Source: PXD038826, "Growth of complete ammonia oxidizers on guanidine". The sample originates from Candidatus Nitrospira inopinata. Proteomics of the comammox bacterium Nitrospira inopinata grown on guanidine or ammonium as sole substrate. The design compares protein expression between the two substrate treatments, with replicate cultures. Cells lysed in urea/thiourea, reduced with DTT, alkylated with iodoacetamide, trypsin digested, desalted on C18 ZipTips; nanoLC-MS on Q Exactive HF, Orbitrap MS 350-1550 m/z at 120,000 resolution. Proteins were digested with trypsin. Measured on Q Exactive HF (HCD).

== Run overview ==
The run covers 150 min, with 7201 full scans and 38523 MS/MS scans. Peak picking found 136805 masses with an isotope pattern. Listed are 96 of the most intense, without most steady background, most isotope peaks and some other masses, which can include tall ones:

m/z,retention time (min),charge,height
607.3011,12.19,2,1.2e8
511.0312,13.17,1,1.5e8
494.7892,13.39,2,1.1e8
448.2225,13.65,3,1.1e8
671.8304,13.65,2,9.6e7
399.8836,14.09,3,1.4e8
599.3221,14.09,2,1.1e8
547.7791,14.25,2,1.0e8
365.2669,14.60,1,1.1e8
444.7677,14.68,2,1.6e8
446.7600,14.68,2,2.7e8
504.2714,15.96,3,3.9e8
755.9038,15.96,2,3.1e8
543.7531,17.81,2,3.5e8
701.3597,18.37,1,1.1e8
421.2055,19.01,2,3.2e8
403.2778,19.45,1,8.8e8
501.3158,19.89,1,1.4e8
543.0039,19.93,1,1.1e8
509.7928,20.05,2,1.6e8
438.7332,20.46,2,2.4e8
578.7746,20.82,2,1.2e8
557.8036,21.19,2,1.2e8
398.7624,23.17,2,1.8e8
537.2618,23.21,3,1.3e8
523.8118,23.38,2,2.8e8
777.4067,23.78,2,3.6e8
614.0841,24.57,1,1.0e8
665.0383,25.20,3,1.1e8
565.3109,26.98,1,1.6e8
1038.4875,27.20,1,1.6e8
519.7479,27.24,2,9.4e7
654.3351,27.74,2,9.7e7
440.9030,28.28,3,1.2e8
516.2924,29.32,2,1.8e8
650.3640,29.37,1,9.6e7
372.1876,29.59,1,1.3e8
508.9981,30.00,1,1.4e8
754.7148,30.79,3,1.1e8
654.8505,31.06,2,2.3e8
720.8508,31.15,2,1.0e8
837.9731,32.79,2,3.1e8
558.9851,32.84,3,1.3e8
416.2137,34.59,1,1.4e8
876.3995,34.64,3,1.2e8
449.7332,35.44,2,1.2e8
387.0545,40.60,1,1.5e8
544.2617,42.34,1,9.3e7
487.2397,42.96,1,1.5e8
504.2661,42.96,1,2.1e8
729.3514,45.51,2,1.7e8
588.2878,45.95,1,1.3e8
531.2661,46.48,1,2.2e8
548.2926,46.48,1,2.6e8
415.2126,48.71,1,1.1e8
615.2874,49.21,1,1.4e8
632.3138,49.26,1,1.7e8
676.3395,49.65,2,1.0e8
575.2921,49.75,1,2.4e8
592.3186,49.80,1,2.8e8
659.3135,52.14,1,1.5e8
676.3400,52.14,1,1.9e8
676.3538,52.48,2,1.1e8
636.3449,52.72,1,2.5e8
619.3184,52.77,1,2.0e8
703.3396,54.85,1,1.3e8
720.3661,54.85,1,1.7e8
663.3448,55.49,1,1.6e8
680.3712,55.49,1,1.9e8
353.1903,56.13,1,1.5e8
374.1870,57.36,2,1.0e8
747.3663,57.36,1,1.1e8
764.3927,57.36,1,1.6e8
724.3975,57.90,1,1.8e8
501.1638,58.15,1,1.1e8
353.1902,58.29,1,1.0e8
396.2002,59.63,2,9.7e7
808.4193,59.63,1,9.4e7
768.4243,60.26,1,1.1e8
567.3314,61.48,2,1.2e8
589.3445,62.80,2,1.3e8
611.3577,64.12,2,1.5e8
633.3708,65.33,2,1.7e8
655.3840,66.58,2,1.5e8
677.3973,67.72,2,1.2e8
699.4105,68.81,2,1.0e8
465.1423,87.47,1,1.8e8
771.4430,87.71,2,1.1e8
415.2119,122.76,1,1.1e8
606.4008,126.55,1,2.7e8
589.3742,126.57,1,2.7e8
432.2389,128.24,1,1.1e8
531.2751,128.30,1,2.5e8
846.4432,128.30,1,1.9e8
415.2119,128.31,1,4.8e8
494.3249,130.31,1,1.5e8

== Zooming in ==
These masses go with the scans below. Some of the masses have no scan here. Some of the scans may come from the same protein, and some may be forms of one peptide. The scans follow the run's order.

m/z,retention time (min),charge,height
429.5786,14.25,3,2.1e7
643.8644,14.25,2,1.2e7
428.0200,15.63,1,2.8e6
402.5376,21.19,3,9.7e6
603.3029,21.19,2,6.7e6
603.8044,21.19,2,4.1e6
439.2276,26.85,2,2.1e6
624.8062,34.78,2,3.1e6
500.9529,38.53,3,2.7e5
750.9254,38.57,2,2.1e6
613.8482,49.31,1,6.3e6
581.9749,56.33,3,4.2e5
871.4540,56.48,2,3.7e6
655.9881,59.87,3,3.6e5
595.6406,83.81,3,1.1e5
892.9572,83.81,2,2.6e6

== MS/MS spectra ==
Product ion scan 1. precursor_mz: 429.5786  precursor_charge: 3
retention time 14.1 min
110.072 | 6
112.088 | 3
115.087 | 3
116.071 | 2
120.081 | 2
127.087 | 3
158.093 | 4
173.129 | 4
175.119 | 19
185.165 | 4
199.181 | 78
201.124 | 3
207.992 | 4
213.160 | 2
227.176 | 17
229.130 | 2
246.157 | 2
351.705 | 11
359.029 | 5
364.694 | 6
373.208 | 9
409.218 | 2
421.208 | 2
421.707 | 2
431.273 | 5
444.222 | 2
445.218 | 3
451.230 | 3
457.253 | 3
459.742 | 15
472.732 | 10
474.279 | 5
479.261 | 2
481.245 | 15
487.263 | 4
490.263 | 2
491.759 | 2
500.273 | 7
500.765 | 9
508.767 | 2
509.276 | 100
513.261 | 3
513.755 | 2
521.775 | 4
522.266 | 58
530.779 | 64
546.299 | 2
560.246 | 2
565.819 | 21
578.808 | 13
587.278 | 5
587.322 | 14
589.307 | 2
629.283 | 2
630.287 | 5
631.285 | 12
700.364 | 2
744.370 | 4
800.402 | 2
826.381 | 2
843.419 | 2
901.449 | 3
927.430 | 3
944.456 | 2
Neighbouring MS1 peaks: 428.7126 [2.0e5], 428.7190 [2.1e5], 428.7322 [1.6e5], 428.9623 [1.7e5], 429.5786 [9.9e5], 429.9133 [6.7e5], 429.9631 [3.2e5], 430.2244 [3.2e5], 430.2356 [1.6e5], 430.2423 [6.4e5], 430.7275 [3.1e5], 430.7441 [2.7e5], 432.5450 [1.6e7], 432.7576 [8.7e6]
Candidate: LIVTDRDGK[+43.0058]AR, moderate, 80%
Peak identities: 112.088 imm R-NH3; 158.093 y(1)-NH3; 173.129 internal-VT-CO; 175.119 y(1); 185.165 internal-IV-CO; 199.181 a(2); 201.124 internal-VT; 213.160 internal-IV; 227.176 b(2); 229.130 y(2)-NH3; 246.157 y(2); 364.694 y(6)-NH3++; 373.208 y(6)++; 457.253 y(4)-NH3; 472.732 y(8)-NH3++; 474.279 y(4); 481.245 y(8)++; 521.775 y(9)-H2O++; 522.266 y(9)-NH3++; 530.779 y(9)++; 578.808 y(10)-NH3++; 587.322 y(10)++; 589.307 y(5); 944.456 y(8)-NH3

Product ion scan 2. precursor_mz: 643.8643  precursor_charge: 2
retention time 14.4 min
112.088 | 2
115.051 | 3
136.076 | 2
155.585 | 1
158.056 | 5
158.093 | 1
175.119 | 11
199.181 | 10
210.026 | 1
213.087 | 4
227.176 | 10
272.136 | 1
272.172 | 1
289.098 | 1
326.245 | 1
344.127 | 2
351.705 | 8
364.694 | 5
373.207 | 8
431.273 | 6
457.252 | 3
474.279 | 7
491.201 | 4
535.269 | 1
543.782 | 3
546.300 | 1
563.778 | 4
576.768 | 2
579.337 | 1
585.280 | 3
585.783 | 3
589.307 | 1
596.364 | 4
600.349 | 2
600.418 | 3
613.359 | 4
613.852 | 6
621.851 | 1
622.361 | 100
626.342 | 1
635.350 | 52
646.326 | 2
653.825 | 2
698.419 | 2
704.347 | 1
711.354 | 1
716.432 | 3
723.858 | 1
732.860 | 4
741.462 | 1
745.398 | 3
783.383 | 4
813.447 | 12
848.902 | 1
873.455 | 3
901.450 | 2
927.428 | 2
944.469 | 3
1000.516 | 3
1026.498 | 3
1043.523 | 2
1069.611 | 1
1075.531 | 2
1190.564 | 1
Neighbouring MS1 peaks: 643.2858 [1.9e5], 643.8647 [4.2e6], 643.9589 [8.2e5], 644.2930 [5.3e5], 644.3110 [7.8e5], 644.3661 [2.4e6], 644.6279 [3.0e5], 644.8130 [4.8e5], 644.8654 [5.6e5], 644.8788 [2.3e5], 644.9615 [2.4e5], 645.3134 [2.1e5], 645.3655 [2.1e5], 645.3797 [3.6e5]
Candidate: LIVTDRDGK[+43.0058]AR, moderate, 65%
Peak identities: 112.088 imm R-NH3; 158.093 y(1)-NH3; 175.119 y(1); 199.181 a(2); 227.176 b(2); 326.245 b(3); 364.694 y(6)-NH3++; 373.207 y(6)++; 457.252 y(4)-NH3; 474.279 y(4); 589.307 y(5); 635.350 parent-NH3++; 698.419 b(6); 813.447 b(7); 1043.523 y(9)-NH3

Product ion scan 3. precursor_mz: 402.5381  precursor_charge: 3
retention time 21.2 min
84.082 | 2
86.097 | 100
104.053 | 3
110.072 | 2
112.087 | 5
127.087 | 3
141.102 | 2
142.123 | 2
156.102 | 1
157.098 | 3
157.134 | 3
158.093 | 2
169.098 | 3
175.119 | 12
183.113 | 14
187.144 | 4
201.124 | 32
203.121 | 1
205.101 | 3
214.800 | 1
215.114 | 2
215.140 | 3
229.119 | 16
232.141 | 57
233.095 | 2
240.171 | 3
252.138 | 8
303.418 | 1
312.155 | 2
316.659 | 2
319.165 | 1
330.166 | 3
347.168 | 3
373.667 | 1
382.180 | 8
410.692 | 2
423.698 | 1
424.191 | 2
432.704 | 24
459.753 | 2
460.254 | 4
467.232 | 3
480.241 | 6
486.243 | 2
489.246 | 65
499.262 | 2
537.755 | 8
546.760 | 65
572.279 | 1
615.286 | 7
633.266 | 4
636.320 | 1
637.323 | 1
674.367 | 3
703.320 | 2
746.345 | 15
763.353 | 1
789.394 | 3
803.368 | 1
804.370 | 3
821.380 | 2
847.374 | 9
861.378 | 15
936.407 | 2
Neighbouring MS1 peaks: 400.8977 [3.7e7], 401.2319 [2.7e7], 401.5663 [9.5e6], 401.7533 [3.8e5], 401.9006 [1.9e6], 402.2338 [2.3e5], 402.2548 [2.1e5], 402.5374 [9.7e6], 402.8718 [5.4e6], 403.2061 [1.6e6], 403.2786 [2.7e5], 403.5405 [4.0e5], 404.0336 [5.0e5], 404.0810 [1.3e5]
Candidate: LDLTMERDGR, very strong, 99%
Peak identities: 86.097 imm L/I; 104.053 imm M; 112.087 imm R-NH3; 158.093 y(1)-NH3; 175.119 y(1); 187.144 internal-LT-CO; 201.124 a(2); 205.101 internal-TM-CO; 215.114 y(2)-NH3; 215.140 internal-LT; 229.119 b(2); 232.141 y(2); 233.095 internal-TM; 252.138 y(4)++; 312.155 internal-DLT-H2O; 316.659 y(5)++; 330.166 internal-DLT; 347.168 y(3); 373.667 y(6)-NH3++; 382.180 y(6)++; 423.698 y(7)-H2O++; 424.191 y(7)-NH3++; 432.704 y(7)++; 480.241 y(8)-H2O++; 486.243 y(4)-NH3; 489.246 y(8)++; 537.755 y(9)-H2O++; 546.760 y(9)++; 615.286 y(5)-NH3; 763.353 y(6); 847.374 y(7)-NH3

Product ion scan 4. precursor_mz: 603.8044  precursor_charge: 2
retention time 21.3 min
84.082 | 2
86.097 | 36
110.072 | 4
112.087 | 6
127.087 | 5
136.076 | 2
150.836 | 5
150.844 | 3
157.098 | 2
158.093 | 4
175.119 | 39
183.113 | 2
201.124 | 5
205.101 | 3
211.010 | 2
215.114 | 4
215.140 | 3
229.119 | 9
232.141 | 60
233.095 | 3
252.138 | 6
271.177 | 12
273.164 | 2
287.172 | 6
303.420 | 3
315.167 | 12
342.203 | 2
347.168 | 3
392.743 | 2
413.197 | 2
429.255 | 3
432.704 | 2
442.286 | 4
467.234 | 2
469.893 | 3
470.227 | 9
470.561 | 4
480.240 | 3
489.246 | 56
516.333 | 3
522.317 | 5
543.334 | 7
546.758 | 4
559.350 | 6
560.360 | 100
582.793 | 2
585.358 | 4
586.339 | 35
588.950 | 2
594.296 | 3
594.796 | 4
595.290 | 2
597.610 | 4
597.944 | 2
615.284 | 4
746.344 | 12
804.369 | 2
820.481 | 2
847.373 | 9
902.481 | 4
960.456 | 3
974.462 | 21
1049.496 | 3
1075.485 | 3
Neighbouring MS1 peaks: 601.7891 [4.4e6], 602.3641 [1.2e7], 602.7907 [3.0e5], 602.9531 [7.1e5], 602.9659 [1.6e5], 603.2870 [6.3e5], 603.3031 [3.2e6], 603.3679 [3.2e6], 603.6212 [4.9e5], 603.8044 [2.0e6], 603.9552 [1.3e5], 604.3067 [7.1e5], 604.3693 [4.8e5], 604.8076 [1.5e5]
Candidate: LDLTMERDGR isolated at M+1, very strong, 99%
Peak identities: 86.097 imm L/I; 112.087 imm R-NH3; 158.093 y(1)-NH3; 175.119 y(1); 201.124 a(2); 205.101 internal-TM-CO; 215.114 y(2)-NH3; 215.140 internal-LT; 229.119 b(2); 232.141 y(2); 233.095 internal-TM; 342.203 b(3); 347.168 y(3); 432.704 y(7)++; 480.240 y(8)-H2O++; 489.246 y(8)++; 546.758 y(9)++; 594.296 parent-H2O++; 594.796 parent-H2O++ 13C; 615.284 y(5)-NH3; 847.373 y(7)-NH3; 960.456 y(8)-NH3; 974.462 b(8); 1075.485 y(9)-NH3

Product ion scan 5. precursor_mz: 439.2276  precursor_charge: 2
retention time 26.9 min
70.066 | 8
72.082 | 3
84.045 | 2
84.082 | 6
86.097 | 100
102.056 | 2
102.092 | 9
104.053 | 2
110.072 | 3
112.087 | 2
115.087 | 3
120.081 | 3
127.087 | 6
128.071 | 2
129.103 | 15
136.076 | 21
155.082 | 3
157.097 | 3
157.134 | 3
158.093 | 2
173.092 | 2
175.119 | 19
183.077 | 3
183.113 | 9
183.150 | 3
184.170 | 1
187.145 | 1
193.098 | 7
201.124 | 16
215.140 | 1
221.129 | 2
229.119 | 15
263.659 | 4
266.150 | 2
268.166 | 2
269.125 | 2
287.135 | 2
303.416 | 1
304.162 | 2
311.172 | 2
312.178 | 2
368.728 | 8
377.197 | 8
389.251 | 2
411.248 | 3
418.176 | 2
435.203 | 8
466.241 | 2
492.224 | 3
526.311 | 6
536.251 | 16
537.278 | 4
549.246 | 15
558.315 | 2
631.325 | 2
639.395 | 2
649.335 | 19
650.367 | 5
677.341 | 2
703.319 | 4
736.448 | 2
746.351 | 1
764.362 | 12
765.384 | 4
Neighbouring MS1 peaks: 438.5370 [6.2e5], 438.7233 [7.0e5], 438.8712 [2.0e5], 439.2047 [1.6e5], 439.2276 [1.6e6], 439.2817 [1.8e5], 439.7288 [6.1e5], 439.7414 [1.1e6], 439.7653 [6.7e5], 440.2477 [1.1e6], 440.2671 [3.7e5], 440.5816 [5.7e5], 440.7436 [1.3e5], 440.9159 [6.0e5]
Compared with scan 3, the neutral mass is about 328.15 Da lighter. The peaks in common include scan 3's b(2) and y(1). Moved by the same mass: that scan's y(6) to 435.203 (y(3) here).
Candidate: LDLTMER, very strong, 99%
Peak identities: 84.045 imm E-H2O; 86.097 imm L/I; 102.056 imm E; 104.053 imm M; 112.087 imm R-NH3; 158.093 y(1)-NH3; 175.119 y(1); 187.145 internal-LT-CO; 201.124 a(2); 215.140 internal-LT; 229.119 b(2); 287.135 y(2)-NH3; 304.162 y(2); 418.176 y(3)-NH3; 435.203 y(3); 536.251 y(4); 631.325 y(5)-H2O; 649.335 y(5); 746.351 y(6)-H2O; 764.362 y(6)

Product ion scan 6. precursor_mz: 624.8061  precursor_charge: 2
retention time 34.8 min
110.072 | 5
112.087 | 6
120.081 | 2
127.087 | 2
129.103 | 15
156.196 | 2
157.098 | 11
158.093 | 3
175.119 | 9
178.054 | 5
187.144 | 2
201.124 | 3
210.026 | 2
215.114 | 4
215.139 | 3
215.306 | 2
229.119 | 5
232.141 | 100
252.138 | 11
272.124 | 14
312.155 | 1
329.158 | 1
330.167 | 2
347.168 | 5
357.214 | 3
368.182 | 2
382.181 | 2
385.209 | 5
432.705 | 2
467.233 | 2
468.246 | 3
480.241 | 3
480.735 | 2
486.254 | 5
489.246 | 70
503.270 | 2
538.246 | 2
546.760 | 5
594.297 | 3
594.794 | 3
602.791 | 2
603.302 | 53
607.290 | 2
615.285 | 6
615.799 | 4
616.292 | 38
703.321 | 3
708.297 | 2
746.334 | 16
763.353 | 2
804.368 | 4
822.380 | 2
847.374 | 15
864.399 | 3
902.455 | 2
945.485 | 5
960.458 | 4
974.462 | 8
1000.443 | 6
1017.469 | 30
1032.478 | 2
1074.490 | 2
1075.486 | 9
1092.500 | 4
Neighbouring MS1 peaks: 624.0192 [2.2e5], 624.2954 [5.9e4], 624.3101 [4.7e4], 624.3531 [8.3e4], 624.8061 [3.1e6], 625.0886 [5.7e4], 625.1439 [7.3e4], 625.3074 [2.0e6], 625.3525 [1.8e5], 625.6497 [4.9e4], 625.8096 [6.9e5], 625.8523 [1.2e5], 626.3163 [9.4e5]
Against scan 3, the neutral mass is about 43.01 Da heavier. The peaks in common include that scan's y(1), y(2), y(3), y(6), y(6)++, y(7)++, y(8)++ and y(9)++. Moved by the same mass: scan 3's b(2) to 272.124.
Candidate: [+43.0058]-LDLTMERDGR, strong, 85%
Peak identities: 112.087 imm R-NH3; 129.103 a(1); 157.098 b(1); 158.093 y(1)-NH3; 175.119 y(1); 187.144 internal-LT-CO; 201.124 internal-DL-CO; 215.114 y(2)-NH3; 215.139 internal-LT; 229.119 internal-DL; 232.141 y(2); 272.124 b(2); 312.155 internal-DLT-H2O; 329.158 y(3)-H2O; 330.167 internal-DLT; 347.168 y(3); 357.214 a(3); 382.181 y(6)++; 385.209 b(3); 432.705 y(7)++; 468.246 b(4)-H2O; 480.241 y(8)-H2O++; 480.735 y(8)-NH3++; 486.254 b(4); 489.246 y(8)++; 503.270 y(4); 538.246 y(9)-NH3++; 546.760 y(9)++; 615.285 y(5)-NH3; 615.799 parent-H2O++; 616.292 parent-NH3++; 746.334 b(6); 763.353 y(6); 847.374 y(7)-NH3; 864.399 y(7); 960.458 y(8)-NH3; 1000.443 b(8)-NH3; 1017.469 b(8); 1074.490 b(9); 1075.486 y(9)-NH3

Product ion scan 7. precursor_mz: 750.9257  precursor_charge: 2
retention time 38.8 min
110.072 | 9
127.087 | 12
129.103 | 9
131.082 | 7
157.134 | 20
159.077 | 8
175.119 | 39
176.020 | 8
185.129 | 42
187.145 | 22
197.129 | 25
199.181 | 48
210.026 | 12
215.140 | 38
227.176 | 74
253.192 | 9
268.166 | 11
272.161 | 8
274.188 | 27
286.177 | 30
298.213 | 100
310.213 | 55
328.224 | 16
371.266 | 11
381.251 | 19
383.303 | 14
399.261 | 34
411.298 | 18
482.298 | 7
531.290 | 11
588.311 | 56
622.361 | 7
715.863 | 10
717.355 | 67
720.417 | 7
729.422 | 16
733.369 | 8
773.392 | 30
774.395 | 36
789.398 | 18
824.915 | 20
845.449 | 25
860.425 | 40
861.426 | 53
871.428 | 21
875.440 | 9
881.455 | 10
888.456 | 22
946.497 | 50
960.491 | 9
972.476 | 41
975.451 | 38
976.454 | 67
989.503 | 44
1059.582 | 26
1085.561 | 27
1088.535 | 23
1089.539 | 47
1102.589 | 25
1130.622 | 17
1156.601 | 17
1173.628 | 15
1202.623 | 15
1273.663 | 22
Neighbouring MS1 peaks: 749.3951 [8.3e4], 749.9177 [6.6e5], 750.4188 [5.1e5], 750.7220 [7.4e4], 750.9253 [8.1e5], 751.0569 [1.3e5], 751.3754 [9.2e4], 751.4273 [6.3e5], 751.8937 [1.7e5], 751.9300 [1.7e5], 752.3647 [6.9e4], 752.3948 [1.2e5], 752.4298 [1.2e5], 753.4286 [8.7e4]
Candidate: LTLALTK[+43.0058]EGGAEVR, strong, 90%
Peak identities: 175.119 y(1); 187.145 a(2); 197.129 b(2)-H2O; 215.140 b(2); 268.166 internal-TLA-H2O; 274.188 y(2); 286.177 internal-TLA; 298.213 internal-LAL; 310.213 b(3)-H2O; 328.224 b(3); 371.266 a(4); 381.251 b(4)-H2O; 399.261 b(4); 531.290 y(5); 588.311 y(6); 717.355 y(7); 871.428 y(8)-NH3; 888.456 y(8); 972.476 y(9)-NH3; 989.503 y(9); 1085.561 y(10)-NH3; 1102.589 y(10); 1156.601 y(11)-NH3; 1173.628 y(11)

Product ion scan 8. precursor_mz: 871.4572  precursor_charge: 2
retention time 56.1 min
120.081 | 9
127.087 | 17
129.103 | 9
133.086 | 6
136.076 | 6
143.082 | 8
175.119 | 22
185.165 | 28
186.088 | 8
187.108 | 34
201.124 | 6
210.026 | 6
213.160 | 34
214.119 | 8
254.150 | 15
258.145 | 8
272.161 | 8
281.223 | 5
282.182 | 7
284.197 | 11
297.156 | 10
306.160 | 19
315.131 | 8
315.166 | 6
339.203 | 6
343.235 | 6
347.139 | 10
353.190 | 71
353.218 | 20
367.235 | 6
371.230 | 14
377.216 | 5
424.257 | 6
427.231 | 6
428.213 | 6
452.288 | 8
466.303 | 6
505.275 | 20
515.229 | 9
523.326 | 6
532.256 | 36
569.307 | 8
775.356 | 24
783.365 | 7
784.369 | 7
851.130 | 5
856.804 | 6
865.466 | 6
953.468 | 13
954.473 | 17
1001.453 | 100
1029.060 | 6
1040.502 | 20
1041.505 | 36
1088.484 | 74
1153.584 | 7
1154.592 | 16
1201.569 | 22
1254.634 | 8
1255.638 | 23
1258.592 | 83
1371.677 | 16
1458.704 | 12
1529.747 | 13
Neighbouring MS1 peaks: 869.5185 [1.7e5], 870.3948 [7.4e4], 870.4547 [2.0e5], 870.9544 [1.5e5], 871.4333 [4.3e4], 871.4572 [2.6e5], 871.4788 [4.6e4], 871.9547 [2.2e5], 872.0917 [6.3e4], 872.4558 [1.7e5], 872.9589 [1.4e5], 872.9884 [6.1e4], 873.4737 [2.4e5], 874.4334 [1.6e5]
Candidate: VLASLGLSPEGWPEMR, very strong, 99%
Peak identities: 175.119 y(1); 185.165 a(2); 201.124 internal-SL; 213.160 b(2); 254.150 internal-LAS-H2O; 258.145 internal-SLG; 272.161 internal-LAS; 284.197 b(3); 306.160 y(2); 343.235 a(4); 353.218 b(4)-H2O; 371.230 b(4); 466.303 b(5)-H2O; 515.229 y(4)-NH3; 523.326 b(6)-H2O; 532.256 y(4); 775.356 y(6); 1001.453 y(8); 1088.484 y(9); 1201.569 y(10); 1258.592 y(11); 1371.677 y(12); 1458.704 y(13); 1529.747 y(14)

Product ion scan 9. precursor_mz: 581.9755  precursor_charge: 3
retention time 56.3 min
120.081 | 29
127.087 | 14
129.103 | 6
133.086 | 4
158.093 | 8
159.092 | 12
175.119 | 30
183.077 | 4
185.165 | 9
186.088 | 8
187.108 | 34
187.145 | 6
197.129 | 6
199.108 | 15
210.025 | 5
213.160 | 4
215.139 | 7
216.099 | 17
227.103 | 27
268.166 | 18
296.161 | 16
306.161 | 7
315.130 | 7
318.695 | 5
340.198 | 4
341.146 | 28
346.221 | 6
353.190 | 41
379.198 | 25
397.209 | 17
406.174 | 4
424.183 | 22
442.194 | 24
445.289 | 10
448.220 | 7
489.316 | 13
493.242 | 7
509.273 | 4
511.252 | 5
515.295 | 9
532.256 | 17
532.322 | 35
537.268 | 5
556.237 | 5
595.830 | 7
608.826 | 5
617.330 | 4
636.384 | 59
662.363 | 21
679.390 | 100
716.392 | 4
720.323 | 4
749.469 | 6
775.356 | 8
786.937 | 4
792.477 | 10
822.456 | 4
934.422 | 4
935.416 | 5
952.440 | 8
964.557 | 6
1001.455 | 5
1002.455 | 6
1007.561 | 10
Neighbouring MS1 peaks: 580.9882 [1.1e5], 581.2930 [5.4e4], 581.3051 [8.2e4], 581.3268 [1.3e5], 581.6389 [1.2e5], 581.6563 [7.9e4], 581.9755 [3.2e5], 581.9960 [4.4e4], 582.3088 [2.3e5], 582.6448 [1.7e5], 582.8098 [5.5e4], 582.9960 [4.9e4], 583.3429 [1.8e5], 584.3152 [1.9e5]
Candidate: VLASLGLSPEGWPEMR isolated at M+2, moderate, 80%
Peak identities: 158.093 y(1)-NH3; 159.092 imm W; 175.119 y(1); 185.165 a(2); 213.160 b(2); 306.161 y(2); 532.256 y(4); 775.356 y(6); 1001.455 y(8); 1002.455 y(8) 13C

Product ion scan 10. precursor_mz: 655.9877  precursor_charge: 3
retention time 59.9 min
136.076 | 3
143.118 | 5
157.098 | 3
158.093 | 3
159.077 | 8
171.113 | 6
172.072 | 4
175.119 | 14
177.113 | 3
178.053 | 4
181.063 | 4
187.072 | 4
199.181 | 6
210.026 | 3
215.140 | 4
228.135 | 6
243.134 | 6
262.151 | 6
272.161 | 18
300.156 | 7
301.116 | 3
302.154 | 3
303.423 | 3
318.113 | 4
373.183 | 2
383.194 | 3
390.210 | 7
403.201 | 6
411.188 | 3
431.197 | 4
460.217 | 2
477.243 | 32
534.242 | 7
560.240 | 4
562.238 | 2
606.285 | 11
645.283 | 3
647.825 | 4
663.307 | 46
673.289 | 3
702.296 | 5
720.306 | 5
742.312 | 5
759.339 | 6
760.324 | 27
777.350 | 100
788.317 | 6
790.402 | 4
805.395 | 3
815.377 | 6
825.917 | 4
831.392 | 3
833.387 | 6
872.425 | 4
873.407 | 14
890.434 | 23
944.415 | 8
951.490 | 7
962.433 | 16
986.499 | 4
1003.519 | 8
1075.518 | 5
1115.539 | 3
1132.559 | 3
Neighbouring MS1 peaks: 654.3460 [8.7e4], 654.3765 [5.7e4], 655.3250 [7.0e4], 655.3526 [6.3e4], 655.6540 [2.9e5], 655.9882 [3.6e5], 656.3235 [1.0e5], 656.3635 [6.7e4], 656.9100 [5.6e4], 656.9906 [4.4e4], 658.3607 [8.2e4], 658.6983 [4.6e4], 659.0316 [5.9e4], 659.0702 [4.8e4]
Candidate: TGLMMEGLELINGESQSR isolated at M+1, very strong, 99%
Peak identities: 143.118 internal-GL-CO; 158.093 y(1)-NH3; 159.077 b(2); 171.113 internal-GL; 172.072 internal-NG; 175.119 y(1); 187.072 internal-EG; 215.140 internal-LE-CO; 228.135 internal-IN; 243.134 internal-LE; 262.151 y(2); 272.161 b(3); 300.156 internal-EGL; 301.116 internal-NGE; 302.154 internal-GLM; 318.113 internal-MEG; 373.183 y(3)-NH3; 390.210 y(3); 403.201 b(4); 431.197 internal-MEGL; 460.217 y(4)-NH3; 477.243 y(4); 534.242 b(5); 606.285 y(5); 663.307 y(6); 702.296 b(7)-H2O; 720.306 b(7); 759.339 y(7)-H2O; 760.324 y(7)-NH3; 777.350 y(7); 805.395 a(8); 815.377 b(8)-H2O; 833.387 b(8); 872.425 y(8)-H2O; 873.407 y(8)-NH3; 890.434 y(8); 944.415 b(9)-H2O; 962.433 b(9); 986.499 y(9)-NH3; 1003.519 y(9); 1075.518 b(10); 1115.539 y(10)-NH3; 1132.559 y(10)

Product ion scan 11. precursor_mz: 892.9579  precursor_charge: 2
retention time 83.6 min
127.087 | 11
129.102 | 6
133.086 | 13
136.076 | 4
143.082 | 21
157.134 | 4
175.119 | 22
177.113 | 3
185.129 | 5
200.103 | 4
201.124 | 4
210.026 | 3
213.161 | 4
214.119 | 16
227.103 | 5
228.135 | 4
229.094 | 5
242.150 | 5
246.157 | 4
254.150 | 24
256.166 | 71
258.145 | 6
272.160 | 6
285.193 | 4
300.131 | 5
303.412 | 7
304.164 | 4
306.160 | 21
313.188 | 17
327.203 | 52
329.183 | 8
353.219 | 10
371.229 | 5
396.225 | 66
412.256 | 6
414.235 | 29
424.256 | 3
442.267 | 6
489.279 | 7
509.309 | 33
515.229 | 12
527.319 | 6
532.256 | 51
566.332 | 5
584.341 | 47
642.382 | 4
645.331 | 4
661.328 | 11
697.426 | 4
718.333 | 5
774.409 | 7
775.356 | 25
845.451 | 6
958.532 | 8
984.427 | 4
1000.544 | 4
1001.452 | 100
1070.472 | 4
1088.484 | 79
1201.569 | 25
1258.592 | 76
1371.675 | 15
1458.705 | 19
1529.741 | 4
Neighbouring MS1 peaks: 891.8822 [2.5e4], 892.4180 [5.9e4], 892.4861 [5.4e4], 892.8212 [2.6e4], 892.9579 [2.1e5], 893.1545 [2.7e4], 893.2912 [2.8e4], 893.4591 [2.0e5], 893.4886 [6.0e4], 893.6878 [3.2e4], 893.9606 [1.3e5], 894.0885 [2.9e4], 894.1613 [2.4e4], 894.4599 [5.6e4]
Against scan 8, this peptide measures about 43.00 Da heavier. Recurring here: scan 8's y(6), y(8), y(9), y(10), y(11), y(12), y(13) and y(14). Shifted by that mass: scan 8's b(2) to 256.166, b(3) to 327.203, b(4) to 414.235.
Candidate: [+43.0058]-VLASLGLSPEGWPEMR, strong, 90%
Peak identities: 143.082 b(1); 157.134 internal-LA-CO; 175.119 y(1); 185.129 internal-LA; 201.124 internal-SL; 227.103 internal-PE; 254.150 internal-LAS-H2O; 256.166 b(2); 258.145 internal-SLG; 272.160 internal-LAS; 306.160 y(2); 327.203 b(3); 329.183 internal-ASLG; 371.229 internal-SLGL; 396.225 b(4)-H2O; 414.235 b(4); 509.309 b(5)-H2O; 515.229 y(4)-NH3; 527.319 b(5); 532.256 y(4); 566.332 b(6)-H2O; 584.341 b(6); 697.426 b(7); 718.333 y(5); 775.356 y(6); 984.427 y(8)-NH3; 1001.452 y(8); 1070.472 y(9)-H2O; 1088.484 y(9); 1201.569 y(10); 1258.592 y(11); 1371.675 y(12); 1458.705 y(13); 1529.741 y(14)

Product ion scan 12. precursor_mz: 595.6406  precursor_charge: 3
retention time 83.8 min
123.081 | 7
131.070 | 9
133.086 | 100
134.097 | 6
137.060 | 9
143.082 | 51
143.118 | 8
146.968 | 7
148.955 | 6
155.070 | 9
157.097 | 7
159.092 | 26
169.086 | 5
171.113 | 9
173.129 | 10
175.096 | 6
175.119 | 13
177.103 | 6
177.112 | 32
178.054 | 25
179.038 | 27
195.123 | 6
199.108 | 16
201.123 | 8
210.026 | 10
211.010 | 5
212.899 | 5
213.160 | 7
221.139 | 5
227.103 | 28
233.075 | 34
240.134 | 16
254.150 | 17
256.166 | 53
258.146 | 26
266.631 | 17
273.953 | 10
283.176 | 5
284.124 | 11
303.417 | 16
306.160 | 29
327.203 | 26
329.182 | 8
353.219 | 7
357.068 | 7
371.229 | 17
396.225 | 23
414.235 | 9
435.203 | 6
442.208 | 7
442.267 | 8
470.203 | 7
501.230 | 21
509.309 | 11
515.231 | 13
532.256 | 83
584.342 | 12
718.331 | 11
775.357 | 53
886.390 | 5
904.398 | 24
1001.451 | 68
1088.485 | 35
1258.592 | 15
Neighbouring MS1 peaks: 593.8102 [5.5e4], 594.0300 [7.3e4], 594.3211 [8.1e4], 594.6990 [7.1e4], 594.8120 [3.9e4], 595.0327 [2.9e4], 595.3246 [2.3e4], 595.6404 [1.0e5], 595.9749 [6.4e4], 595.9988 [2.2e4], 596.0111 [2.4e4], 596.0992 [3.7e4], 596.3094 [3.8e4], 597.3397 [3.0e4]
The same neutral mass as scan 11, at another charge and at about the same time. Shared peaks include scan 11's y(1), y(2), y(4), y(5), y(6), y(8), y(9) and y(11).
Candidate: [+43.0058]-VLASLGLSPEGWPEMR, strong, 90%
Peak identities: 143.082 b(1); 143.118 internal-LG-CO; 159.092 imm W; 171.113 internal-LG; 173.129 internal-SL-CO; 175.119 y(1); 199.108 internal-PE-CO; 201.123 internal-SL; 227.103 internal-PE; 240.134 internal-SLG-H2O; 256.166 b(2); 258.146 internal-SLG; 266.631 y(4)++; 284.124 internal-PEG; 306.160 y(2); 327.203 b(3); 329.182 internal-ASLG; 371.229 internal-SLGL; 396.225 b(4)-H2O; 414.235 b(4); 435.203 y(3); 470.203 internal-PEGW; 501.230 y(8)++; 509.309 b(5)-H2O; 515.231 y(4)-NH3; 532.256 y(4); 584.342 b(6); 718.331 y(5); 775.357 y(6); 886.390 y(7)-H2O; 904.398 y(7); 1001.451 y(8); 1088.485 y(9); 1258.592 y(11)

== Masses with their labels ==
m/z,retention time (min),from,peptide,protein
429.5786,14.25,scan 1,LIVTDRDGK[+43.0058]AR (uncertain),"Uncharacterized protein (A0A0S4KTF0), if the peptide is right"
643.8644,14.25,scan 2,LIVTDRDGK[+43.0058]AR (uncertain),"Uncharacterized protein (A0A0S4KTF0), if the peptide is right"
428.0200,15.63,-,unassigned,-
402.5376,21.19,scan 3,LDLTMERDGR,Uncharacterized protein (A0A0S4KTF0)
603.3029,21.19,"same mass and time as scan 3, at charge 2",LDLTMERDGR,Uncharacterized protein (A0A0S4KTF0)
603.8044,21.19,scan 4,LDLTMERDGR isolated at M+1,Uncharacterized protein (A0A0S4KTF0)
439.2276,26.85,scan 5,LDLTMER,Uncharacterized protein (A0A0S4KTF0)
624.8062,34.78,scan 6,[+43.0058]-LDLTMERDGR,Uncharacterized protein (A0A0S4KTF0)
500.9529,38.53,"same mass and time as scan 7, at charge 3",LTLALTK[+43.0058]EGGAEVR,Uncharacterized protein (A0A0S4KTF0)
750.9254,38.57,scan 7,LTLALTK[+43.0058]EGGAEVR,Uncharacterized protein (A0A0S4KTF0)
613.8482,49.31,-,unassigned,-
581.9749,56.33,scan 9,VLASLGLSPEGWPEMR isolated at M+2 (uncertain),"Uncharacterized protein (A0A0S4KTF0), if the peptide is right"
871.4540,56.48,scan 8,VLASLGLSPEGWPEMR,Uncharacterized protein (A0A0S4KTF0)
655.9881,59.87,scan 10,TGLMMEGLELINGESQSR isolated at M+1,Uncharacterized protein (A0A0S4KTF0)
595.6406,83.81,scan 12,[+43.0058]-VLASLGLSPEGWPEMR,Uncharacterized protein (A0A0S4KTF0)
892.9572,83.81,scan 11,[+43.0058]-VLASLGLSPEGWPEMR,Uncharacterized protein (A0A0S4KTF0)

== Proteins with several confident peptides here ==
- Scans 3, 4, 5, 6, 7, 8, 10, 11 and 12: 5 peptides of Uncharacterized protein (NITINOP_0677, A0A0S4KTF0, Candidatus Nitrospira). These scans cover residues 84-97, 119-144 and 197-214 of its 373 residues. Scans 1, 2 and 9 may belong here too.